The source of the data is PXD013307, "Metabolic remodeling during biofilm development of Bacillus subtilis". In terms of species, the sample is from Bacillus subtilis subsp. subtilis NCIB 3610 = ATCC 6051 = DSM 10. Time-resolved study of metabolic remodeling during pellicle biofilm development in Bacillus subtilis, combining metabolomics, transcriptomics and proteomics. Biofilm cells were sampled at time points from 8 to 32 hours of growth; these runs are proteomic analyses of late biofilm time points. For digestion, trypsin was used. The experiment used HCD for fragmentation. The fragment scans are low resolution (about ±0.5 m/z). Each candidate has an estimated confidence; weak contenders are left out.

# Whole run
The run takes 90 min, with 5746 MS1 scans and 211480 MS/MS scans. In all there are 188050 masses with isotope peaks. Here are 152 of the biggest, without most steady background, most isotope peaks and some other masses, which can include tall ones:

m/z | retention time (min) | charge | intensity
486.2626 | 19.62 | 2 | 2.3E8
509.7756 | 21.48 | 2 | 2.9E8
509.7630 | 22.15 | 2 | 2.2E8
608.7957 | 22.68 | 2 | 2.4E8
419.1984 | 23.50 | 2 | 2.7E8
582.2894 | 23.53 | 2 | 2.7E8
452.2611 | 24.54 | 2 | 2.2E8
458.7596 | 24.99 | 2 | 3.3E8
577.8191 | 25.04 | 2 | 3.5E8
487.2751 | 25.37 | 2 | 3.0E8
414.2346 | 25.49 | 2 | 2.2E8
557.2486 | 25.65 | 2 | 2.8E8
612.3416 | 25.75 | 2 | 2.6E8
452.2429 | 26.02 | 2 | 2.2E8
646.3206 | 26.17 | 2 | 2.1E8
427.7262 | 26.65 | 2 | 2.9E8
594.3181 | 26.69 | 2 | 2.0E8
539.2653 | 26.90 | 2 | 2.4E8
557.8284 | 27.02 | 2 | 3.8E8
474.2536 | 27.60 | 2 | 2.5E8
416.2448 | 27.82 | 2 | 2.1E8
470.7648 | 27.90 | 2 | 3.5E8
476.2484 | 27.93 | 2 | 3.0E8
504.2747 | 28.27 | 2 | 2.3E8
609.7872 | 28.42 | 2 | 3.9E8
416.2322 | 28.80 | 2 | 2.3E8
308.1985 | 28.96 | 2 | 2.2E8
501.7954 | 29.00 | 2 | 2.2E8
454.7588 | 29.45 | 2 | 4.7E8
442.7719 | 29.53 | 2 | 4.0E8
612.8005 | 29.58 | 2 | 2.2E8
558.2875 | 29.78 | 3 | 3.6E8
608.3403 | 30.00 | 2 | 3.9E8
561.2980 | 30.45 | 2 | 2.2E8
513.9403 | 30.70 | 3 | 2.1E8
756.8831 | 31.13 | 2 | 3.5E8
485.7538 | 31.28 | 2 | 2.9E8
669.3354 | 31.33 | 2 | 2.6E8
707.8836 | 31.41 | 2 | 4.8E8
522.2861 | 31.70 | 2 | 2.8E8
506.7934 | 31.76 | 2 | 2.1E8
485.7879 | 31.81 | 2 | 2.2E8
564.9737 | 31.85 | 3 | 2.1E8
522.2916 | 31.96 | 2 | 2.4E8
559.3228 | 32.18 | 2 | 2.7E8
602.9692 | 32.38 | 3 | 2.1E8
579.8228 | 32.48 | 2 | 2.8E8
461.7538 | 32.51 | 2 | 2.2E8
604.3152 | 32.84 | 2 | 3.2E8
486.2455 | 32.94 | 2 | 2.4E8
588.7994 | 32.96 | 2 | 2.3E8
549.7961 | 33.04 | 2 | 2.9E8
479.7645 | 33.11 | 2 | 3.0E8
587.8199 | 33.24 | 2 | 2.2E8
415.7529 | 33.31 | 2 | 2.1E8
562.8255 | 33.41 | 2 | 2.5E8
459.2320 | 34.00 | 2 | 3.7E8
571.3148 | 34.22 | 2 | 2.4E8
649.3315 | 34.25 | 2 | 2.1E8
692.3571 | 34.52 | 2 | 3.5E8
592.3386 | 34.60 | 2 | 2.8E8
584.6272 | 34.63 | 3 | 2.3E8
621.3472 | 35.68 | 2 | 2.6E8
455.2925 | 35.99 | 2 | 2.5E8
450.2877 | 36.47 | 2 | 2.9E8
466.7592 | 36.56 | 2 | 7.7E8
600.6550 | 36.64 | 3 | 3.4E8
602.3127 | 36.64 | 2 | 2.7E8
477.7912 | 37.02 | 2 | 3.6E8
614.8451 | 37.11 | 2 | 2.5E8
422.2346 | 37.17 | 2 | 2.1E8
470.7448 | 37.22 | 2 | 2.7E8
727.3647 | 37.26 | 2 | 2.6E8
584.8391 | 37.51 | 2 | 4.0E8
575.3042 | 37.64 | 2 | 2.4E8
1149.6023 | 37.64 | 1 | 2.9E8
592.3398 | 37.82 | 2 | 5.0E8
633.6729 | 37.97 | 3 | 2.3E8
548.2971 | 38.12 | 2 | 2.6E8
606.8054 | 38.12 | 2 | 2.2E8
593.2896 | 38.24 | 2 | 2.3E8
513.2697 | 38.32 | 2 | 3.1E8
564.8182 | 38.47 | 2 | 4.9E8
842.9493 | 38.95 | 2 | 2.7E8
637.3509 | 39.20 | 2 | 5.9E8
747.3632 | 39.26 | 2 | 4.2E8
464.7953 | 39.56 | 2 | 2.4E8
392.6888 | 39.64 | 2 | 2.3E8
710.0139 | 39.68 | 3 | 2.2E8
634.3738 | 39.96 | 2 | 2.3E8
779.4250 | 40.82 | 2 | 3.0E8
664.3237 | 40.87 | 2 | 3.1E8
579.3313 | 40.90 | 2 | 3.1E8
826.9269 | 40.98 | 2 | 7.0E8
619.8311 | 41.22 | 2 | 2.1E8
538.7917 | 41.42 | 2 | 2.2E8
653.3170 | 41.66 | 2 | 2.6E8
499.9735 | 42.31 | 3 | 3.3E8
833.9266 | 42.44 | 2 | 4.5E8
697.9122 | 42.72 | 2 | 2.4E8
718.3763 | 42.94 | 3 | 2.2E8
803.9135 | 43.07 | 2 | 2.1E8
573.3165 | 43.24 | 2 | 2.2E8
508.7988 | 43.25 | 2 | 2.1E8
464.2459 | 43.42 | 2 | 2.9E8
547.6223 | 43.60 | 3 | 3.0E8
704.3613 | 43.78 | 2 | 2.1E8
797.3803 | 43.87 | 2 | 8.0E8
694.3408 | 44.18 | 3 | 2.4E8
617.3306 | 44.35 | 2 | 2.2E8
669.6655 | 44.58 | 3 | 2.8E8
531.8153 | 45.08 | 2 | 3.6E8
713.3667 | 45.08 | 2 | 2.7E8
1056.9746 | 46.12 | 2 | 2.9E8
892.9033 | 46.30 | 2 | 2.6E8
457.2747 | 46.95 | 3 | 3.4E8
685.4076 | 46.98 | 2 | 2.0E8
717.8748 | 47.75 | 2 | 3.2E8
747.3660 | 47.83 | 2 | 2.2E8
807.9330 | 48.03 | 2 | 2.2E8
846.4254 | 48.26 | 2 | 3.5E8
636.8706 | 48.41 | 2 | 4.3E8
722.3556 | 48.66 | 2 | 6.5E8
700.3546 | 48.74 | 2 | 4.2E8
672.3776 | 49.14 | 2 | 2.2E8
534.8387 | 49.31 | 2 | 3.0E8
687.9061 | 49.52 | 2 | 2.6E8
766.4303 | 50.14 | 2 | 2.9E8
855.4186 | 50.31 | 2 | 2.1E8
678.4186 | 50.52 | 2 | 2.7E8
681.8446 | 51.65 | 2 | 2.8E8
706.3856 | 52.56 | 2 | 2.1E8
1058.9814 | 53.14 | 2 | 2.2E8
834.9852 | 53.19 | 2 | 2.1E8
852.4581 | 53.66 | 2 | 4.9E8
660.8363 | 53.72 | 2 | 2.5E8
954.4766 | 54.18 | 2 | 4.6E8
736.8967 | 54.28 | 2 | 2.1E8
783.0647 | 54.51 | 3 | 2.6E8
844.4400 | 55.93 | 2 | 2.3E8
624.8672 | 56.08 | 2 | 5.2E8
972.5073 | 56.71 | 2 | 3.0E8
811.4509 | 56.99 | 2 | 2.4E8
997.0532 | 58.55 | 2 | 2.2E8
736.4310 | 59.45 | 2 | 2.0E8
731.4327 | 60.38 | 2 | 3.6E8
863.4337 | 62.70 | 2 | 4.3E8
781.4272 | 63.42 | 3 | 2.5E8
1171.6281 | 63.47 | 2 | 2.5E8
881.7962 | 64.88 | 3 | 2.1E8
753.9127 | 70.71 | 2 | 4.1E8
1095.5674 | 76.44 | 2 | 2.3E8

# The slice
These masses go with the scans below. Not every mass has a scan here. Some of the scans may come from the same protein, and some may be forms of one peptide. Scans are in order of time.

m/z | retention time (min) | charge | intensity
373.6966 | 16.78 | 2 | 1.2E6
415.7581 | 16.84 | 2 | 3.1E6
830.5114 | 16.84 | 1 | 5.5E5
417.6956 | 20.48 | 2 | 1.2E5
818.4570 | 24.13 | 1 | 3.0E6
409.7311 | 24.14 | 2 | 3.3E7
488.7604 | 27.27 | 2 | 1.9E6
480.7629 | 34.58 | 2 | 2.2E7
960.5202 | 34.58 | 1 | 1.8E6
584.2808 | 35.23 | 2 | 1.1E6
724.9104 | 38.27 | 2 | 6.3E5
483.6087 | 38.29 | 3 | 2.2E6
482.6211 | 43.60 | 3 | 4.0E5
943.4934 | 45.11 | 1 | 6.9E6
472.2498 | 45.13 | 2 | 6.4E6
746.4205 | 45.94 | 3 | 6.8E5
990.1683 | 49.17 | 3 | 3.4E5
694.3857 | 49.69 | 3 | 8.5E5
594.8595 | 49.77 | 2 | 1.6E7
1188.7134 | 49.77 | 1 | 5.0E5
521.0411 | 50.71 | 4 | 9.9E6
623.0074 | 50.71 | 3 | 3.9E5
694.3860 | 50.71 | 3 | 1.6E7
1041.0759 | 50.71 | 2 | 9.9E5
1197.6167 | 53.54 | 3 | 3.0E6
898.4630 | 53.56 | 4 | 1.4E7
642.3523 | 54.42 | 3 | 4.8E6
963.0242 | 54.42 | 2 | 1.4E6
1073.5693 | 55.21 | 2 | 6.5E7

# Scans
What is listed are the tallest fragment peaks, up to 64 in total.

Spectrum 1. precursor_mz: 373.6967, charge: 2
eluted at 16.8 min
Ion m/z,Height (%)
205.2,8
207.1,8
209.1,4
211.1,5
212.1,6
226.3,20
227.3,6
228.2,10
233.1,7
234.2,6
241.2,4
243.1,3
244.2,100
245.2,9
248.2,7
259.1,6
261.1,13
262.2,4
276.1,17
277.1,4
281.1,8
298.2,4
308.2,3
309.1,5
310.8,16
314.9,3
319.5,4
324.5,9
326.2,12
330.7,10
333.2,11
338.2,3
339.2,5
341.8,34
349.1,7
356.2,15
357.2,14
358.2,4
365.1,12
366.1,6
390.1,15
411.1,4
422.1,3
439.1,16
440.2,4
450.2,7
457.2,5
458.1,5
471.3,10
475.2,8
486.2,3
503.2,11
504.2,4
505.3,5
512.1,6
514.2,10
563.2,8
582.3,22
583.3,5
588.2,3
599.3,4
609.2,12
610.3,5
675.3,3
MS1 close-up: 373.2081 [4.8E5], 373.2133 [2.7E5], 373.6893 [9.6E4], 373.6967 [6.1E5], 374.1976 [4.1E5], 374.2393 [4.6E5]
Fragment annotation: no assignments
Best hit: unidentified

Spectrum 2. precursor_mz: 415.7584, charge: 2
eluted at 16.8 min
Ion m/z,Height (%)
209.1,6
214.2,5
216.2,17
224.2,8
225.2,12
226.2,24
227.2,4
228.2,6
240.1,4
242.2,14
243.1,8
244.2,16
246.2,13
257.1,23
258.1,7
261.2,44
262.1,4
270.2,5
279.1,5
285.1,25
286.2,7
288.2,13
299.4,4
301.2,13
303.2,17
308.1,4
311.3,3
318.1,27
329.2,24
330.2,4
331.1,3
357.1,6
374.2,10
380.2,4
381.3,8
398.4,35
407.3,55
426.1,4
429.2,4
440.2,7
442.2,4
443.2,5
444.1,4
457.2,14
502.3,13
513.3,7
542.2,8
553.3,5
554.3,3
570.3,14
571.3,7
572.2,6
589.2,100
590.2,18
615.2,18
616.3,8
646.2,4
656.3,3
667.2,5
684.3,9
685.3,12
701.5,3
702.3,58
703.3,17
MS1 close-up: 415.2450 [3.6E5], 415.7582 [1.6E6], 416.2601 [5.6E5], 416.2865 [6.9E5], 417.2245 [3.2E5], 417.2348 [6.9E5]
Fragment annotation: y2 (261.2); y3 (374.2); y5 (502.3); y6 (589.2); y7 (702.3); b2 (242.2); b3 (329.2); b5 (457.2); b6 (570.3); b2-H2O (224.2); b2-NH3 (225.2); b5-NH3 (440.2); b6-NH3 (553.3); a2 (214.2); a3 (301.2); y6+i (590.2); y7+i (703.3)
Best hit: KLSGAINK, probability 99%

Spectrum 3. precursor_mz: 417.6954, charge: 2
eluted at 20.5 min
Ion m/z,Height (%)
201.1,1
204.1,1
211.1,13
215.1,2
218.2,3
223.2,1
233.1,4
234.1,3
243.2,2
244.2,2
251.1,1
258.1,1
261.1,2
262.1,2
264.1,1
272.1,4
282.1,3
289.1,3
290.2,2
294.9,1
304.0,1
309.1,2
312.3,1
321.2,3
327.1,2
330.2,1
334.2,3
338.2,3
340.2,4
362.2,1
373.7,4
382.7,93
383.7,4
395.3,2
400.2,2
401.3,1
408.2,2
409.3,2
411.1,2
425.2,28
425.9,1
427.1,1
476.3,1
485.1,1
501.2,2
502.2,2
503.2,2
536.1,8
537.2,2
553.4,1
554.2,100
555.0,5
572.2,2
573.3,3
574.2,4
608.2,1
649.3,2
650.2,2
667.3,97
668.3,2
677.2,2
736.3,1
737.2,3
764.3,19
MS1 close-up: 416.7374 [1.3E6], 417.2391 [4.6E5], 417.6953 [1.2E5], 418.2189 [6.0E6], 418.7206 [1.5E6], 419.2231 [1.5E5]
Fragment annotation: no assignments
Best hit: not identified

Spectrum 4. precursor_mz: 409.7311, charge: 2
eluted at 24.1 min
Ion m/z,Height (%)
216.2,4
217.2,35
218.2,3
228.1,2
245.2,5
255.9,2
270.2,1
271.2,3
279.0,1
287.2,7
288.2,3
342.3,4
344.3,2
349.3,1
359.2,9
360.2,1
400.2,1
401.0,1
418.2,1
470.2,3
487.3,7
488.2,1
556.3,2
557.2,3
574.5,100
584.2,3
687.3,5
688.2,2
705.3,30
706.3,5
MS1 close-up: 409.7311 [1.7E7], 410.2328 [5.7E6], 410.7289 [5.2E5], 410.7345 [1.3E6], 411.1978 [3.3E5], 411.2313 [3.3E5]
Fragment annotation: y2 (288.2); y3 (359.2); y4 (487.3); y5 (574.5); y6 (705.3); b2 (245.2); y2-H2O (270.2); y2-NH3 (271.2); y3-NH3 (342.3); y4-NH3 (470.2); y5-H2O (556.3); y5-NH3 (557.2); a2 (217.2); y3+i (360.2); y4+i (488.2); y6+i (706.3)
Best hit: LMSQALR, probability 90%

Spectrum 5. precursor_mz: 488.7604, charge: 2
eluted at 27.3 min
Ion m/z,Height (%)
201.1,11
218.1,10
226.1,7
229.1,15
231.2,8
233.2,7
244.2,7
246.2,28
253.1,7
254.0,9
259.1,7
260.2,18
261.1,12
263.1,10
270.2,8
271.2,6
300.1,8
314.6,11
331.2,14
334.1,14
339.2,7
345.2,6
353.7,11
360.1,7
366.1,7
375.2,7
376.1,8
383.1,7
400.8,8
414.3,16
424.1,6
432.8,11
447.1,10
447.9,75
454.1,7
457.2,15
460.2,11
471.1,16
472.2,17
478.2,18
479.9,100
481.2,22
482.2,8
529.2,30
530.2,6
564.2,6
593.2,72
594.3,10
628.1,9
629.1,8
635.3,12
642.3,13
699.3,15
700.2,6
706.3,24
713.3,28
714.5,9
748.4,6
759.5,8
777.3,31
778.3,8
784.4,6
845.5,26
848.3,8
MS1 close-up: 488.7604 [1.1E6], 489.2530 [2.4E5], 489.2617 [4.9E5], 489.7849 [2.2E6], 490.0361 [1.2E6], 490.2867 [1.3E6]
Fragment annotation: y2 (260.2); y3 (331.2); y4 (478.2); y5 (593.2); y6 (706.3); y6(2+) (353.7); y7 (777.3); y8 (848.3); b3-H2O (253.1); b3-NH3 (254.0); b4-H2O (366.1); b5-H2O (481.2); b6-H2O (628.1); b7-H2O (699.3); precursor-H2O(2+) (479.9); y5+i (594.3); y7+i (778.3)
Best hit: QAALDM[Oxidation]ALK, probability 99%

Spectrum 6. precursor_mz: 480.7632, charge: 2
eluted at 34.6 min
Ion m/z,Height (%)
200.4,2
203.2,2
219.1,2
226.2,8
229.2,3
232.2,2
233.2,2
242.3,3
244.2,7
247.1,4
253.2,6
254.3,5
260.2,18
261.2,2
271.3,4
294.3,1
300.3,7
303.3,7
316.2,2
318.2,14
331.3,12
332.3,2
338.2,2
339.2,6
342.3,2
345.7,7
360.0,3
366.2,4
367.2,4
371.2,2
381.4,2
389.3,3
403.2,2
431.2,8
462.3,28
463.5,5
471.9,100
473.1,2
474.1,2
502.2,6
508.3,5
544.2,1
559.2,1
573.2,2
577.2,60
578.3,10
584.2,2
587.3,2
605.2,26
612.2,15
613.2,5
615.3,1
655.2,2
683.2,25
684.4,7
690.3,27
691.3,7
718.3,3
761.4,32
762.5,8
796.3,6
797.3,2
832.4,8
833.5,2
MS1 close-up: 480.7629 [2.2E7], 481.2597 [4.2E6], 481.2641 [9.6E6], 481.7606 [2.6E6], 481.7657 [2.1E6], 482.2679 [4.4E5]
Relative to scan 5, the neutral mass is about 15.99 Da lighter. Shared peaks include scan 5's y2 and y3. Shifted by that mass, divided by the ion's charge: scan 5's y4 to 462.3, y5 to 577.2, y6 to 690.3, y6(2+) to 345.7, y7 to 761.4.
Fragment annotation: y2 (260.2); y3 (331.3); y4 (462.3); y5 (577.2); y6 (690.3); y6(2+) (345.7); y7 (761.4); y8 (832.4); b4-H2O (366.2); b4-NH3 (367.2); b6-H2O (612.2); b7-H2O (683.2); b8-H2O (796.3); precursor-H2O(2+) (471.9); y4+i (463.5); y5+i (578.3); y6+i (691.3); y7+i (762.5); y8+i (833.5)
Best hit: QAALDMALK, probability 99%

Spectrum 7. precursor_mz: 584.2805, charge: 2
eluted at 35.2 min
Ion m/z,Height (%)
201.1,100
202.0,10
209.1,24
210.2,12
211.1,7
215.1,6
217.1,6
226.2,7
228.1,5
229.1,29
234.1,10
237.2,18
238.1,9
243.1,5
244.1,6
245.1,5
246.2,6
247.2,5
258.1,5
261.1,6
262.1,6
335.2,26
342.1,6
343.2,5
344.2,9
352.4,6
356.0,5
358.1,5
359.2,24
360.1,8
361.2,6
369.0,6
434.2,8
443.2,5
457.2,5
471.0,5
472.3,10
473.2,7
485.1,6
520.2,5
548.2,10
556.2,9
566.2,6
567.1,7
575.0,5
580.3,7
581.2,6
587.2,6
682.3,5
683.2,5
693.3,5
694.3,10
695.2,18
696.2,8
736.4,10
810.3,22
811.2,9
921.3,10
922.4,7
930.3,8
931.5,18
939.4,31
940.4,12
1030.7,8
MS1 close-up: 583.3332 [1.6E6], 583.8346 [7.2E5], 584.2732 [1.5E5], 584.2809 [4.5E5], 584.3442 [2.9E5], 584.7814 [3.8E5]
Fragment annotation: y2 (234.1); y3 (335.2); y4 (434.2); y5 (548.2); y6 (695.2); y7 (810.3); y8 (939.4); b2 (229.1); b3 (358.1); y2-NH3 (217.1); y8-H2O (921.3); a2 (201.1); y6+i (696.2); y7+i (811.2); y8+i (940.4)
Best hit: DLEDFNVTSK, probability 99%

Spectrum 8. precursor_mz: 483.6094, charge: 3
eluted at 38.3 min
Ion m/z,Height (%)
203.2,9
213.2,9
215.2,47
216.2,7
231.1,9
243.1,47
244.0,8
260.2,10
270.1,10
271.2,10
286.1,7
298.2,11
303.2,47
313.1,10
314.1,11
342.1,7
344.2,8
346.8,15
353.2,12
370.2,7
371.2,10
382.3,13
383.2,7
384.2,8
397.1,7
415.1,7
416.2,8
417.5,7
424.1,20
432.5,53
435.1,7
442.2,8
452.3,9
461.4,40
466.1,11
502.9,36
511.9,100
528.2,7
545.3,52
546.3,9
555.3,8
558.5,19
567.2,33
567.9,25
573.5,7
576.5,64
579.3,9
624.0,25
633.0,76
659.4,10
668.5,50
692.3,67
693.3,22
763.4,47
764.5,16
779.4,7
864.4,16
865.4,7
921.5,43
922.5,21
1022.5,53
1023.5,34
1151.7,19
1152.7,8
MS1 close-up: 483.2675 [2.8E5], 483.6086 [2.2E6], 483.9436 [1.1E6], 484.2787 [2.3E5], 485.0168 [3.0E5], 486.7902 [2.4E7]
Fragment annotation: y2 (303.2); y4 (545.3); y5 (692.3); y5(2+) (346.8); y6 (763.4); y6(2+) (382.3); y7 (864.4); y7(2+) (432.5); y8 (921.5); y8(2+) (461.4); y9 (1022.5); y9(2+) (511.9); y10 (1151.7); y10(2+) (576.5); y11(2+) (633.0); y12(2+) (668.5); b3 (298.2); y2-NH3 (286.1); y3-NH3 (415.1); y11-H2O(2+) (624.0); y12-H2O(2+) (659.4); b8-H2O(2+) (370.2); a3 (270.1); b6-H2O or y10-H2O(2+) (567.2); y4+i (546.3); y5+i (693.3); y6+i (764.5); y7+i (865.4); y8+i (922.5); y9+i (1023.5); y10+i (1152.7)
Best hit: LALETGTAFIEKR, probability 99%

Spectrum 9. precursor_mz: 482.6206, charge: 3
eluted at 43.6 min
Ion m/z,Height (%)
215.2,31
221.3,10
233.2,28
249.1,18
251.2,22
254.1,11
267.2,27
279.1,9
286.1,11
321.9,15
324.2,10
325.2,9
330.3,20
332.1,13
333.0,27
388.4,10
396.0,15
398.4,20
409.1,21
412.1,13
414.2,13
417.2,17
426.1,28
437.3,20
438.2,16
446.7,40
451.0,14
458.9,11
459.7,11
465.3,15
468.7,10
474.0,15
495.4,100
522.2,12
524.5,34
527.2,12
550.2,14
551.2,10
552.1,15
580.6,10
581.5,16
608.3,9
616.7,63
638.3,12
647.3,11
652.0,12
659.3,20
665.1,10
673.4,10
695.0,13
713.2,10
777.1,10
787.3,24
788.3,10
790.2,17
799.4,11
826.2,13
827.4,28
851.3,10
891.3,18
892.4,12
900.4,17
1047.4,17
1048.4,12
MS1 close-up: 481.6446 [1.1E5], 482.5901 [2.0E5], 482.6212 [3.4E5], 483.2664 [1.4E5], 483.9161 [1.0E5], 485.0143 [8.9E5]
Fragment annotation: y6 (787.3); y7 (900.4); y8 (1047.4); y8(2+) (524.5); y9(2+) (580.6); y10(2+) (616.7); b2 (215.2); b3 (286.1); b6 (659.3); b6(2+) (330.3); y4-H2O (527.2); y6+i (788.3); y8+i (1048.4)
Best hit: TIAIFINQIREK, probability 99%

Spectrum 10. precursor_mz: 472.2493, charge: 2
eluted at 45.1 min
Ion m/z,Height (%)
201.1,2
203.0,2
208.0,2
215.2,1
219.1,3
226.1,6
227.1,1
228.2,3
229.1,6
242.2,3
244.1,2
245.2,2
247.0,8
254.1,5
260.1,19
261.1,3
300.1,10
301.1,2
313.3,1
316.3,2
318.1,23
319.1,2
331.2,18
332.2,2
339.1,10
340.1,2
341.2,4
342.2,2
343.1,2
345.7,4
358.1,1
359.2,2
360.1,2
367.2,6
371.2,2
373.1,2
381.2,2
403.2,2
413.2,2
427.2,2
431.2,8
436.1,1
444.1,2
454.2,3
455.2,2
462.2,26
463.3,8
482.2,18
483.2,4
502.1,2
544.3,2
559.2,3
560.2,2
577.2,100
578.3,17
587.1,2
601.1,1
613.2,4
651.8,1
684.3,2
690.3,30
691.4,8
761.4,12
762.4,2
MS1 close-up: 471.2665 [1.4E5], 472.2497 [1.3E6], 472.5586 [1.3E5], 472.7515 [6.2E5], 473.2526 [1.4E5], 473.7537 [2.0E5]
Against scan 6, this peptide measures about 17.03 Da lighter. Shared peaks include that scan's y2, y3, y4, y5, y6 and y7.
Fragment annotation: y2 (260.1); y3 (331.2); y4 (462.2); y5 (577.2); y6 (690.3); y7 (761.4); b3 (254.1); b4 (367.2); b5 (482.2); b6 (613.2); y2-H2O (242.2); y5-H2O (559.2); a3 (226.1); a4 (339.1); b5+i (483.2); y5+i (578.3); y6+i (691.4); y7+i (762.4)
Best hit: [Gln->pyro-Glu]-QAALDMALK, probability 99%

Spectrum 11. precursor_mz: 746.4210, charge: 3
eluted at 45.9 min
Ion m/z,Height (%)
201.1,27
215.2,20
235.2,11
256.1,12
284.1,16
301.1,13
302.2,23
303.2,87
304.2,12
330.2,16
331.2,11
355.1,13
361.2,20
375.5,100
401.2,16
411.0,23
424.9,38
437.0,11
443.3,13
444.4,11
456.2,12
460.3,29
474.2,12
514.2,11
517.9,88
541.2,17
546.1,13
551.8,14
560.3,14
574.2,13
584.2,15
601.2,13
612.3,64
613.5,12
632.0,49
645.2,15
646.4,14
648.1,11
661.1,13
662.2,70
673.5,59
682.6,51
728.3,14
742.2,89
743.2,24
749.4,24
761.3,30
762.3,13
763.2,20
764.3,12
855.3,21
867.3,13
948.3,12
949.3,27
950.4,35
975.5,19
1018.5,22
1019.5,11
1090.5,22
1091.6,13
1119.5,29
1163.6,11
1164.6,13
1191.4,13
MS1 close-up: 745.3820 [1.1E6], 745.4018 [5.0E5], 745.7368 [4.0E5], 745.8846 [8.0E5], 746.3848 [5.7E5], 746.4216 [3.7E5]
Fragment annotation: y2 (303.2); y5 (662.2); y6 (761.3); y8 (975.5); y9 (1090.5); b5 (541.2); b6 (612.3); b7 (749.4); b7(2+) (375.5); b8(2+) (424.9); b9(2+) (460.3); b10(2+) (517.9); b11(2+) (574.2); b12(2+) (632.0); b13(2+) (682.6); y3-NH3 (401.2); b13-H2O(2+) (673.5); b6+i (613.5); y6+i (762.3); y9+i (1091.6)
Best hit: RTIGLAHVADLDTIVPFDKR, probability 99%

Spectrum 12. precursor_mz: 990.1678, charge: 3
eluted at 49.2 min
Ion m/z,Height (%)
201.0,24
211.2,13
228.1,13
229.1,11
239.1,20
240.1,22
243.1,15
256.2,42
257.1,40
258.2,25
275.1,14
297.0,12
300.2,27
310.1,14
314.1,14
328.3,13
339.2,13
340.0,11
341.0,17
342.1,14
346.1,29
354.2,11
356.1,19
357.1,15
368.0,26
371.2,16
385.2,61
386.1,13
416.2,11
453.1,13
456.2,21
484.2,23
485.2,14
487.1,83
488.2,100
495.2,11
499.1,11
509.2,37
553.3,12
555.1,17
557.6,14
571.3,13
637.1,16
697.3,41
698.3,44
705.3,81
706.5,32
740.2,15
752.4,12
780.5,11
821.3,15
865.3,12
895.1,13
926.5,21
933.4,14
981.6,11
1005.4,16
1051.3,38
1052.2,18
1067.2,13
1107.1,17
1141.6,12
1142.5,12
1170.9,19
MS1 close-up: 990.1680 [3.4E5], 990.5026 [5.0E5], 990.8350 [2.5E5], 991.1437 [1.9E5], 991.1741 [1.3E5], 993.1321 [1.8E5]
Fragment annotation: y2 (275.1); y3 (346.1); y4 (509.2); y6 (705.3); y8 (933.4); y10 (1141.6); y10(2+) (571.3); y20(2+) (1051.3); b3 (256.2); b4 (385.2); b5 (484.2); a3 (228.1); b4+i (386.1); y6+i (706.5)
Best hit: AIAEVQQQGGQAAFIDAEHALDPVYAQK, probability 90%

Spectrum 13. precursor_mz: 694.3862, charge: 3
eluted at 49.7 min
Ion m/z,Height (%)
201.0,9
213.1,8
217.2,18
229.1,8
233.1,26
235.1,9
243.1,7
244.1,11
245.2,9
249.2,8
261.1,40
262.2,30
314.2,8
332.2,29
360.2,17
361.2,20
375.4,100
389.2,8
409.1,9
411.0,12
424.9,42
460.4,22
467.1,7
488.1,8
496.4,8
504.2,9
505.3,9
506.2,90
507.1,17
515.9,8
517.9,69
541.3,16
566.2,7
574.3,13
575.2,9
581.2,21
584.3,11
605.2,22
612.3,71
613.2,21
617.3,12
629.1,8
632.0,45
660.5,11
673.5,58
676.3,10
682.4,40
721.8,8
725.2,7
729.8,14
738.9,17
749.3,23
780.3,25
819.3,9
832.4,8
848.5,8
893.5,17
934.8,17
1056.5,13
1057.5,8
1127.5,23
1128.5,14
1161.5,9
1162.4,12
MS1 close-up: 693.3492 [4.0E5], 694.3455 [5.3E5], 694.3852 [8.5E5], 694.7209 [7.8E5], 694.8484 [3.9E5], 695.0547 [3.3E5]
Against scan 11, this peptide measures about 156.10 Da lighter. Recurring here: scan 11's b7, b7(2+), b8(2+), b9(2+), b10(2+), b11(2+), b12(2+) and b13(2+). Shifted by that mass: that scan's y5 to 506.2 (y4 here), y6 to 605.2 (y5 here), y8 to 819.3 (y7 here).
Fragment annotation: y3 (409.1); y4 (506.2); y5 (605.2); y7 (819.3); y10 (1162.4); y11(2+) (617.3); b5 (541.3); b6 (612.3); b7 (749.3); b7(2+) (375.4); b8 (848.5); b8(2+) (424.9); b9(2+) (460.4); b10(2+) (517.9); b11(2+) (574.3); b12(2+) (632.0); b13(2+) (682.4); b14(2+) (738.9); y2-H2O (244.1); y4-H2O (488.1); b13-H2O(2+) (673.5); b14-H2O(2+) (729.8); a6 (584.3); y4+i (507.1); b6+i (613.2)
Best hit: RTIGLAHVADLDTIVPFDK, probability 99%

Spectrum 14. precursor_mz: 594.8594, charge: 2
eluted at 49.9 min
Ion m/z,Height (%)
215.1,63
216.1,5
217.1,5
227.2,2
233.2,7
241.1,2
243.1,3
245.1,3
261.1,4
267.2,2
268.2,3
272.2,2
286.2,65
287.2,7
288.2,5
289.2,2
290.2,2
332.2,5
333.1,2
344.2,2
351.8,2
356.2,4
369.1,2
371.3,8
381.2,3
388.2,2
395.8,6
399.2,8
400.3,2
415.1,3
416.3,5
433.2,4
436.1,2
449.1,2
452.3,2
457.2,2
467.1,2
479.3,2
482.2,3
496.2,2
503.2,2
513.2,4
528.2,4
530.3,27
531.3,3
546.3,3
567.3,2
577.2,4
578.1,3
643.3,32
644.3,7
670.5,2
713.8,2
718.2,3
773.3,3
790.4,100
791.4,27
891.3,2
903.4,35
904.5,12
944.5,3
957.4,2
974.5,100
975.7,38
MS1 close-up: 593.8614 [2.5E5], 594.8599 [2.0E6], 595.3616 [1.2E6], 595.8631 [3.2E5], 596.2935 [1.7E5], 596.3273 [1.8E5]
Compared with scan 9, this peptide measures about 257.14 Da lighter. Shared peaks include scan 9's b2 and b3. Shifted by that mass, divided by the ion's charge: scan 9's y6 to 530.3 (y4 here), y7 to 643.3 (y5 here), y8 to 790.4 (y6 here), y8(2+) to 395.8 (y6(2+) here).
Fragment annotation: y2 (288.2); y3 (416.3); y4 (530.3); y5 (643.3); y6 (790.4); y6(2+) (395.8); y7 (903.4); y8 (974.5); b2 (215.1); b3 (286.2); b4 (399.2); b5 (546.3); y4-NH3 (513.2); b3-H2O (268.2); b4-H2O (381.2); a4 (371.3); b4+i (400.3); y4+i (531.3); y5+i (644.3); y6+i (791.4); y7+i (904.5)
Best hit: TIAIFINQIR, probability 99%

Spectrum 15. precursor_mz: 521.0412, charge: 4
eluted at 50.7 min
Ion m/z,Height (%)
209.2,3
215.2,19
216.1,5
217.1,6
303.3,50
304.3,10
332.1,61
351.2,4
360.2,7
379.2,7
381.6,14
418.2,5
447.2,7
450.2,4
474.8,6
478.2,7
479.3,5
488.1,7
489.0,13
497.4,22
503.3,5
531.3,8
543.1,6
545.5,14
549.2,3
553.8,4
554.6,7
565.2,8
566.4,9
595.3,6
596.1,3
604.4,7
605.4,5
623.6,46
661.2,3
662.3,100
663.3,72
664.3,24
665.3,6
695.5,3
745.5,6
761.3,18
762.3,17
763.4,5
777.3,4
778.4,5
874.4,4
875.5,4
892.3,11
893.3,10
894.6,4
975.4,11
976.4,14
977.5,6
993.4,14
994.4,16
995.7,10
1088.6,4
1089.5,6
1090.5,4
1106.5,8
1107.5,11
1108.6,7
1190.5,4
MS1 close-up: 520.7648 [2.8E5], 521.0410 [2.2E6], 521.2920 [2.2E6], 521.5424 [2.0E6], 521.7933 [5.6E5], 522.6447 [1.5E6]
Compared with scan 11, the neutral mass is about 156.11 Da lighter. Recurring here: scan 11's y2, y5, y6 and y8. Moved by the same mass, divided by the ion's charge: that scan's b12(2+) to 553.8 (b11(2+) here), b13(2+) to 604.4 (b12(2+) here).
Fragment annotation: y2 (303.3); y3 (418.2); y4 (565.2); y5 (662.3); y5(2+) (332.1); y6 (761.3); y7 (874.4); y8 (975.4); y12(2+) (695.5); y15(3+) (566.4); b2 (215.2); b11 (1106.5); b11(2+) (553.8); b12(2+) (604.4)
Best hit: TIGLAHVADLDTIVPFDKR, probability 99%

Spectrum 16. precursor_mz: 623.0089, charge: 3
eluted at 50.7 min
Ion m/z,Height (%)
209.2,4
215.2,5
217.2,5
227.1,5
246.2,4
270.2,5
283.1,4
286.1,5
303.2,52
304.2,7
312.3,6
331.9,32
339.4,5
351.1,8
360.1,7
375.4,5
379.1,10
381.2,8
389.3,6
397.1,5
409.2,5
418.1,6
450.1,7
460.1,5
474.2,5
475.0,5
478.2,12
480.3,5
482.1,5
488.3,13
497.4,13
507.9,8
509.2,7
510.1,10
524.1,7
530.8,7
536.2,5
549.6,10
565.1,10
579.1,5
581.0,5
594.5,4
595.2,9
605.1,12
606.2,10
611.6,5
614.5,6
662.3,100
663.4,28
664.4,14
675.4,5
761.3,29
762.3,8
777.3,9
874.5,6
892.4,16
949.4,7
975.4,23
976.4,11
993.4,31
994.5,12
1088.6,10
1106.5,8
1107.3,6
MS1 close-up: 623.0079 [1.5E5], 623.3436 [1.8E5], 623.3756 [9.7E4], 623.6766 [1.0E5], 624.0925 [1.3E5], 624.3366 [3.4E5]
Relative to scan 15, the neutral mass is about 214.13 Da lighter. The two peak together, so the shorter may have broken off the longer in the ion source. The peaks in common include that scan's y2, y3, y4, y5, y5(2+), y6 and y7. Moved by the same mass, divided by the ion's charge: that scan's b11 to 892.4 (b9 here), b12(2+) to 497.4 (b10(2+) here).
Fragment annotation: y2 (303.2); y3 (418.1); y4 (565.1); y4(2+) (283.1); y5 (662.3); y5(2+) (331.9); y6 (761.3); y6(2+) (381.2); y7 (874.5); b4 (379.1); b5 (478.2); b8 (777.3); b8(2+) (389.3); b9 (892.4); b10 (993.4); b10(2+) (497.4); b11 (1106.5); y2-NH3 (286.1); b11-H2O (1088.6); a4 (351.1); y8(2+) or b10-H2O(2+) (488.3); b10-H2O or y8 (975.4); y5+i (663.4); y6+i (762.3); b10+i (994.5)
Best hit: GLAHVADLDTIVPFDKR, probability 99%

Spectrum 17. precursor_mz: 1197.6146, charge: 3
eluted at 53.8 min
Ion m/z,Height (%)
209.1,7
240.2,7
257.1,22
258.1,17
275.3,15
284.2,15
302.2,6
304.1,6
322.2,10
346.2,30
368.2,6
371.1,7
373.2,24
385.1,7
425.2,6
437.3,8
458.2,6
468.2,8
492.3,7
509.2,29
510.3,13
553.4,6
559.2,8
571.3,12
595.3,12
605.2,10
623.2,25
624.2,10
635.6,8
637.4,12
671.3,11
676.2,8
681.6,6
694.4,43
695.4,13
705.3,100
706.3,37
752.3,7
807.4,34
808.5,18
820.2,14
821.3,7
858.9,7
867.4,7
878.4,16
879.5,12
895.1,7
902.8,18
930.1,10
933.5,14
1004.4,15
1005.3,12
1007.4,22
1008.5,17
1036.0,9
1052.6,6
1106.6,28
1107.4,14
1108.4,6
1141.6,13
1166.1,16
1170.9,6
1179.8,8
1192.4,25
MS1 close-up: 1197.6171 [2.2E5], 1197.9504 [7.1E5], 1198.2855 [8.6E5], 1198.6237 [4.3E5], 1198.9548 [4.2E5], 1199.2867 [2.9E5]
Against scan 12, the neutral mass is about 622.34 Da heavier. Shared peaks include scan 12's y2, y3, y4, y6, y8, y10 and y10(2+). Moved by the same mass: that scan's b3 to 878.4 (b9 here), b4 to 1007.4 (b10 here), b5 to 1106.6 (b11 here).
Fragment annotation: y2 (275.3); y3 (346.2); y4 (509.2); y6 (705.3); y7 (820.2); y8 (933.5); y9 (1004.4); y10 (1141.6); y10(2+) (571.3); y12(2+) (671.3); y17(2+) (930.1); y29(3+) (1036.0); b3 (302.2); b4 (373.2); b6 (623.2); b7 (694.4); b8 (807.4); b9 (878.4); b10 (1007.4); b11 (1106.6); b18(2+) (902.8); y2-H2O (257.1); y4-NH3 (492.3); b3-H2O (284.2); b5-H2O (468.2); b6-H2O (605.2); a6 (595.3); b6+i (624.2); b7+i (695.4); y6+i (706.3); b8+i (808.5); y7+i (821.3); y9+i (1005.3); b10+i (1008.5); b11+i (1107.4)
Best hit: TTVALHAIAEVQQQGGQAAFIDAEHALDPVYAQK, probability 99%

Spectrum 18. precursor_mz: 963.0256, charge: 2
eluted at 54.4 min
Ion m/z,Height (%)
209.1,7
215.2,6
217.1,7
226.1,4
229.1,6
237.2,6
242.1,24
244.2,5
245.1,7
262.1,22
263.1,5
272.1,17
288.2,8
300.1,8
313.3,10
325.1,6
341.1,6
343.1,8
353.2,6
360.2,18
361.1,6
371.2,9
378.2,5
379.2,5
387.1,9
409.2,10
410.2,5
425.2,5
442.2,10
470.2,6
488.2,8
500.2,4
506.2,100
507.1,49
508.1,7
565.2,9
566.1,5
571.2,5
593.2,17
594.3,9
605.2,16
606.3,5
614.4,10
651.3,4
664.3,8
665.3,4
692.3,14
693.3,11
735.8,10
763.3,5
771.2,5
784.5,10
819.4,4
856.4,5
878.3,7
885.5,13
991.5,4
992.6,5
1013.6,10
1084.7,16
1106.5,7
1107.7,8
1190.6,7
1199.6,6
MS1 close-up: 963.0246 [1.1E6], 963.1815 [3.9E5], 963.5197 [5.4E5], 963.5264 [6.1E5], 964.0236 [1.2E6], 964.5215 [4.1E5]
Against scan 15, the neutral mass is about 156.10 Da lighter. Recurring here: scan 15's b11. Shifted by that mass: that scan's y3 to 262.1 (y2 here), y4 to 409.2 (y3 here), y5 to 506.2 (y4 here), y6 to 605.2 (y5 here), y8 to 819.4 (y7 here).
Fragment annotation: y2 (262.1); y3 (409.2); y4 (506.2); y5 (605.2); y7 (819.4); y13(2+) (735.8); b3 (272.1); b6 (593.2); b7 (692.3); b8 (763.3); b9 (878.3); b10 (991.5); b11 (1106.5); y2-NH3 (245.1); y4-H2O (488.2); a6 (565.2); a7 (664.3); y5+i (606.3)
Best hit: TIGLAHVADLDTIVPFDK, probability 99%

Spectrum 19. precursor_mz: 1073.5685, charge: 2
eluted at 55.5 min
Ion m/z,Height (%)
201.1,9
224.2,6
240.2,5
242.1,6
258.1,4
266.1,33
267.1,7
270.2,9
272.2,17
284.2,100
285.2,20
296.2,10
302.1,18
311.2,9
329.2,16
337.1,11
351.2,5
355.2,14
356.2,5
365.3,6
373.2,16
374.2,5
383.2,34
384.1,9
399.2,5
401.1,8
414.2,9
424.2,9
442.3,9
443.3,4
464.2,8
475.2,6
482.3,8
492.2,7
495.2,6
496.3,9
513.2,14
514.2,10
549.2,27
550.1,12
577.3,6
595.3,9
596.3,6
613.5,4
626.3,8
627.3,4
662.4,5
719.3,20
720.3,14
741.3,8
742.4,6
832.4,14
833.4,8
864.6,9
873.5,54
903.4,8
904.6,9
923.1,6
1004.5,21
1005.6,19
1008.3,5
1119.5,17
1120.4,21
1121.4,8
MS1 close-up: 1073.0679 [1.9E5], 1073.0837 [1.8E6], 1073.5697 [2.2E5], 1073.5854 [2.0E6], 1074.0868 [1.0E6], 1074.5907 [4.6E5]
Fragment annotation: no assignments
Best hit: unassigned

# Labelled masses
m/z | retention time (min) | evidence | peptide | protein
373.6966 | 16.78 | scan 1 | unknown | -
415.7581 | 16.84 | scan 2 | KLSGAINK | recA
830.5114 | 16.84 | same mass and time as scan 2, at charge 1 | KLSGAINK | recA
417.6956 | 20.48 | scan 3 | unknown | -
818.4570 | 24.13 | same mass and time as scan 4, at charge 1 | LMSQALR | recA
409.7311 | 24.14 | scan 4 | LMSQALR | recA
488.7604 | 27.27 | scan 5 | QAALDM[Oxidation]ALK | recA
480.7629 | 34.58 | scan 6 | QAALDMALK | recA
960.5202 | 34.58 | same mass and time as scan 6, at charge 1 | QAALDMALK | recA
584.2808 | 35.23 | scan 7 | DLEDFNVTSK | yydK
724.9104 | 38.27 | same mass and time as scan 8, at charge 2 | LALETGTAFIEKR | mtnK
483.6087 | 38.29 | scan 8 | LALETGTAFIEKR | mtnK
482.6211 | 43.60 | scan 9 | TIAIFINQIREK | recA
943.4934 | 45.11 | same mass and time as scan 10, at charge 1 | [Gln->pyro-Glu]-QAALDMALK | recA
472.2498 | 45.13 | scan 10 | [Gln->pyro-Glu]-QAALDMALK | recA
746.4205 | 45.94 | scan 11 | RTIGLAHVADLDTIVPFDKR | mtnK
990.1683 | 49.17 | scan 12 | AIAEVQQQGGQAAFIDAEHALDPVYAQK | recA
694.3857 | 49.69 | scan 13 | RTIGLAHVADLDTIVPFDK | mtnK
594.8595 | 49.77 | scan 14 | TIAIFINQIR | recA
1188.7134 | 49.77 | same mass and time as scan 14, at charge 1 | TIAIFINQIR | recA
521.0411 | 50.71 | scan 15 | TIGLAHVADLDTIVPFDKR | mtnK
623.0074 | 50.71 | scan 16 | GLAHVADLDTIVPFDKR | mtnK
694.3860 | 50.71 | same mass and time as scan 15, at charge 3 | TIGLAHVADLDTIVPFDKR | mtnK
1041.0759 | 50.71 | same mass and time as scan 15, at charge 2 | TIGLAHVADLDTIVPFDKR | mtnK
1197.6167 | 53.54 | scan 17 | TTVALHAIAEVQQQGGQAAFIDAEHALDPVYAQK | recA
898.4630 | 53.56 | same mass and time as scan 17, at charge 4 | TTVALHAIAEVQQQGGQAAFIDAEHALDPVYAQK | recA
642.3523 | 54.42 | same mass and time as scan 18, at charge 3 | TIGLAHVADLDTIVPFDK | mtnK
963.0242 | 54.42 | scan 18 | TIGLAHVADLDTIVPFDK | mtnK
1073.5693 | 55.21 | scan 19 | unknown | -

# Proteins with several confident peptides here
- Scans 2, 4, 5, 6, 9, 10, 12, 14 and 17: 7 peptides of Protein RecA (recA, P16971). These scans cover residues 5-13, 71-104, 168-182 and 185-196 of its 348 residues.
- Scans 8, 11, 13, 15, 16 and 18: 6 peptides of Methylthioribose kinase (mtnK, O31663). These scans cover residues 341-360 and 366-378 of its 397 residues.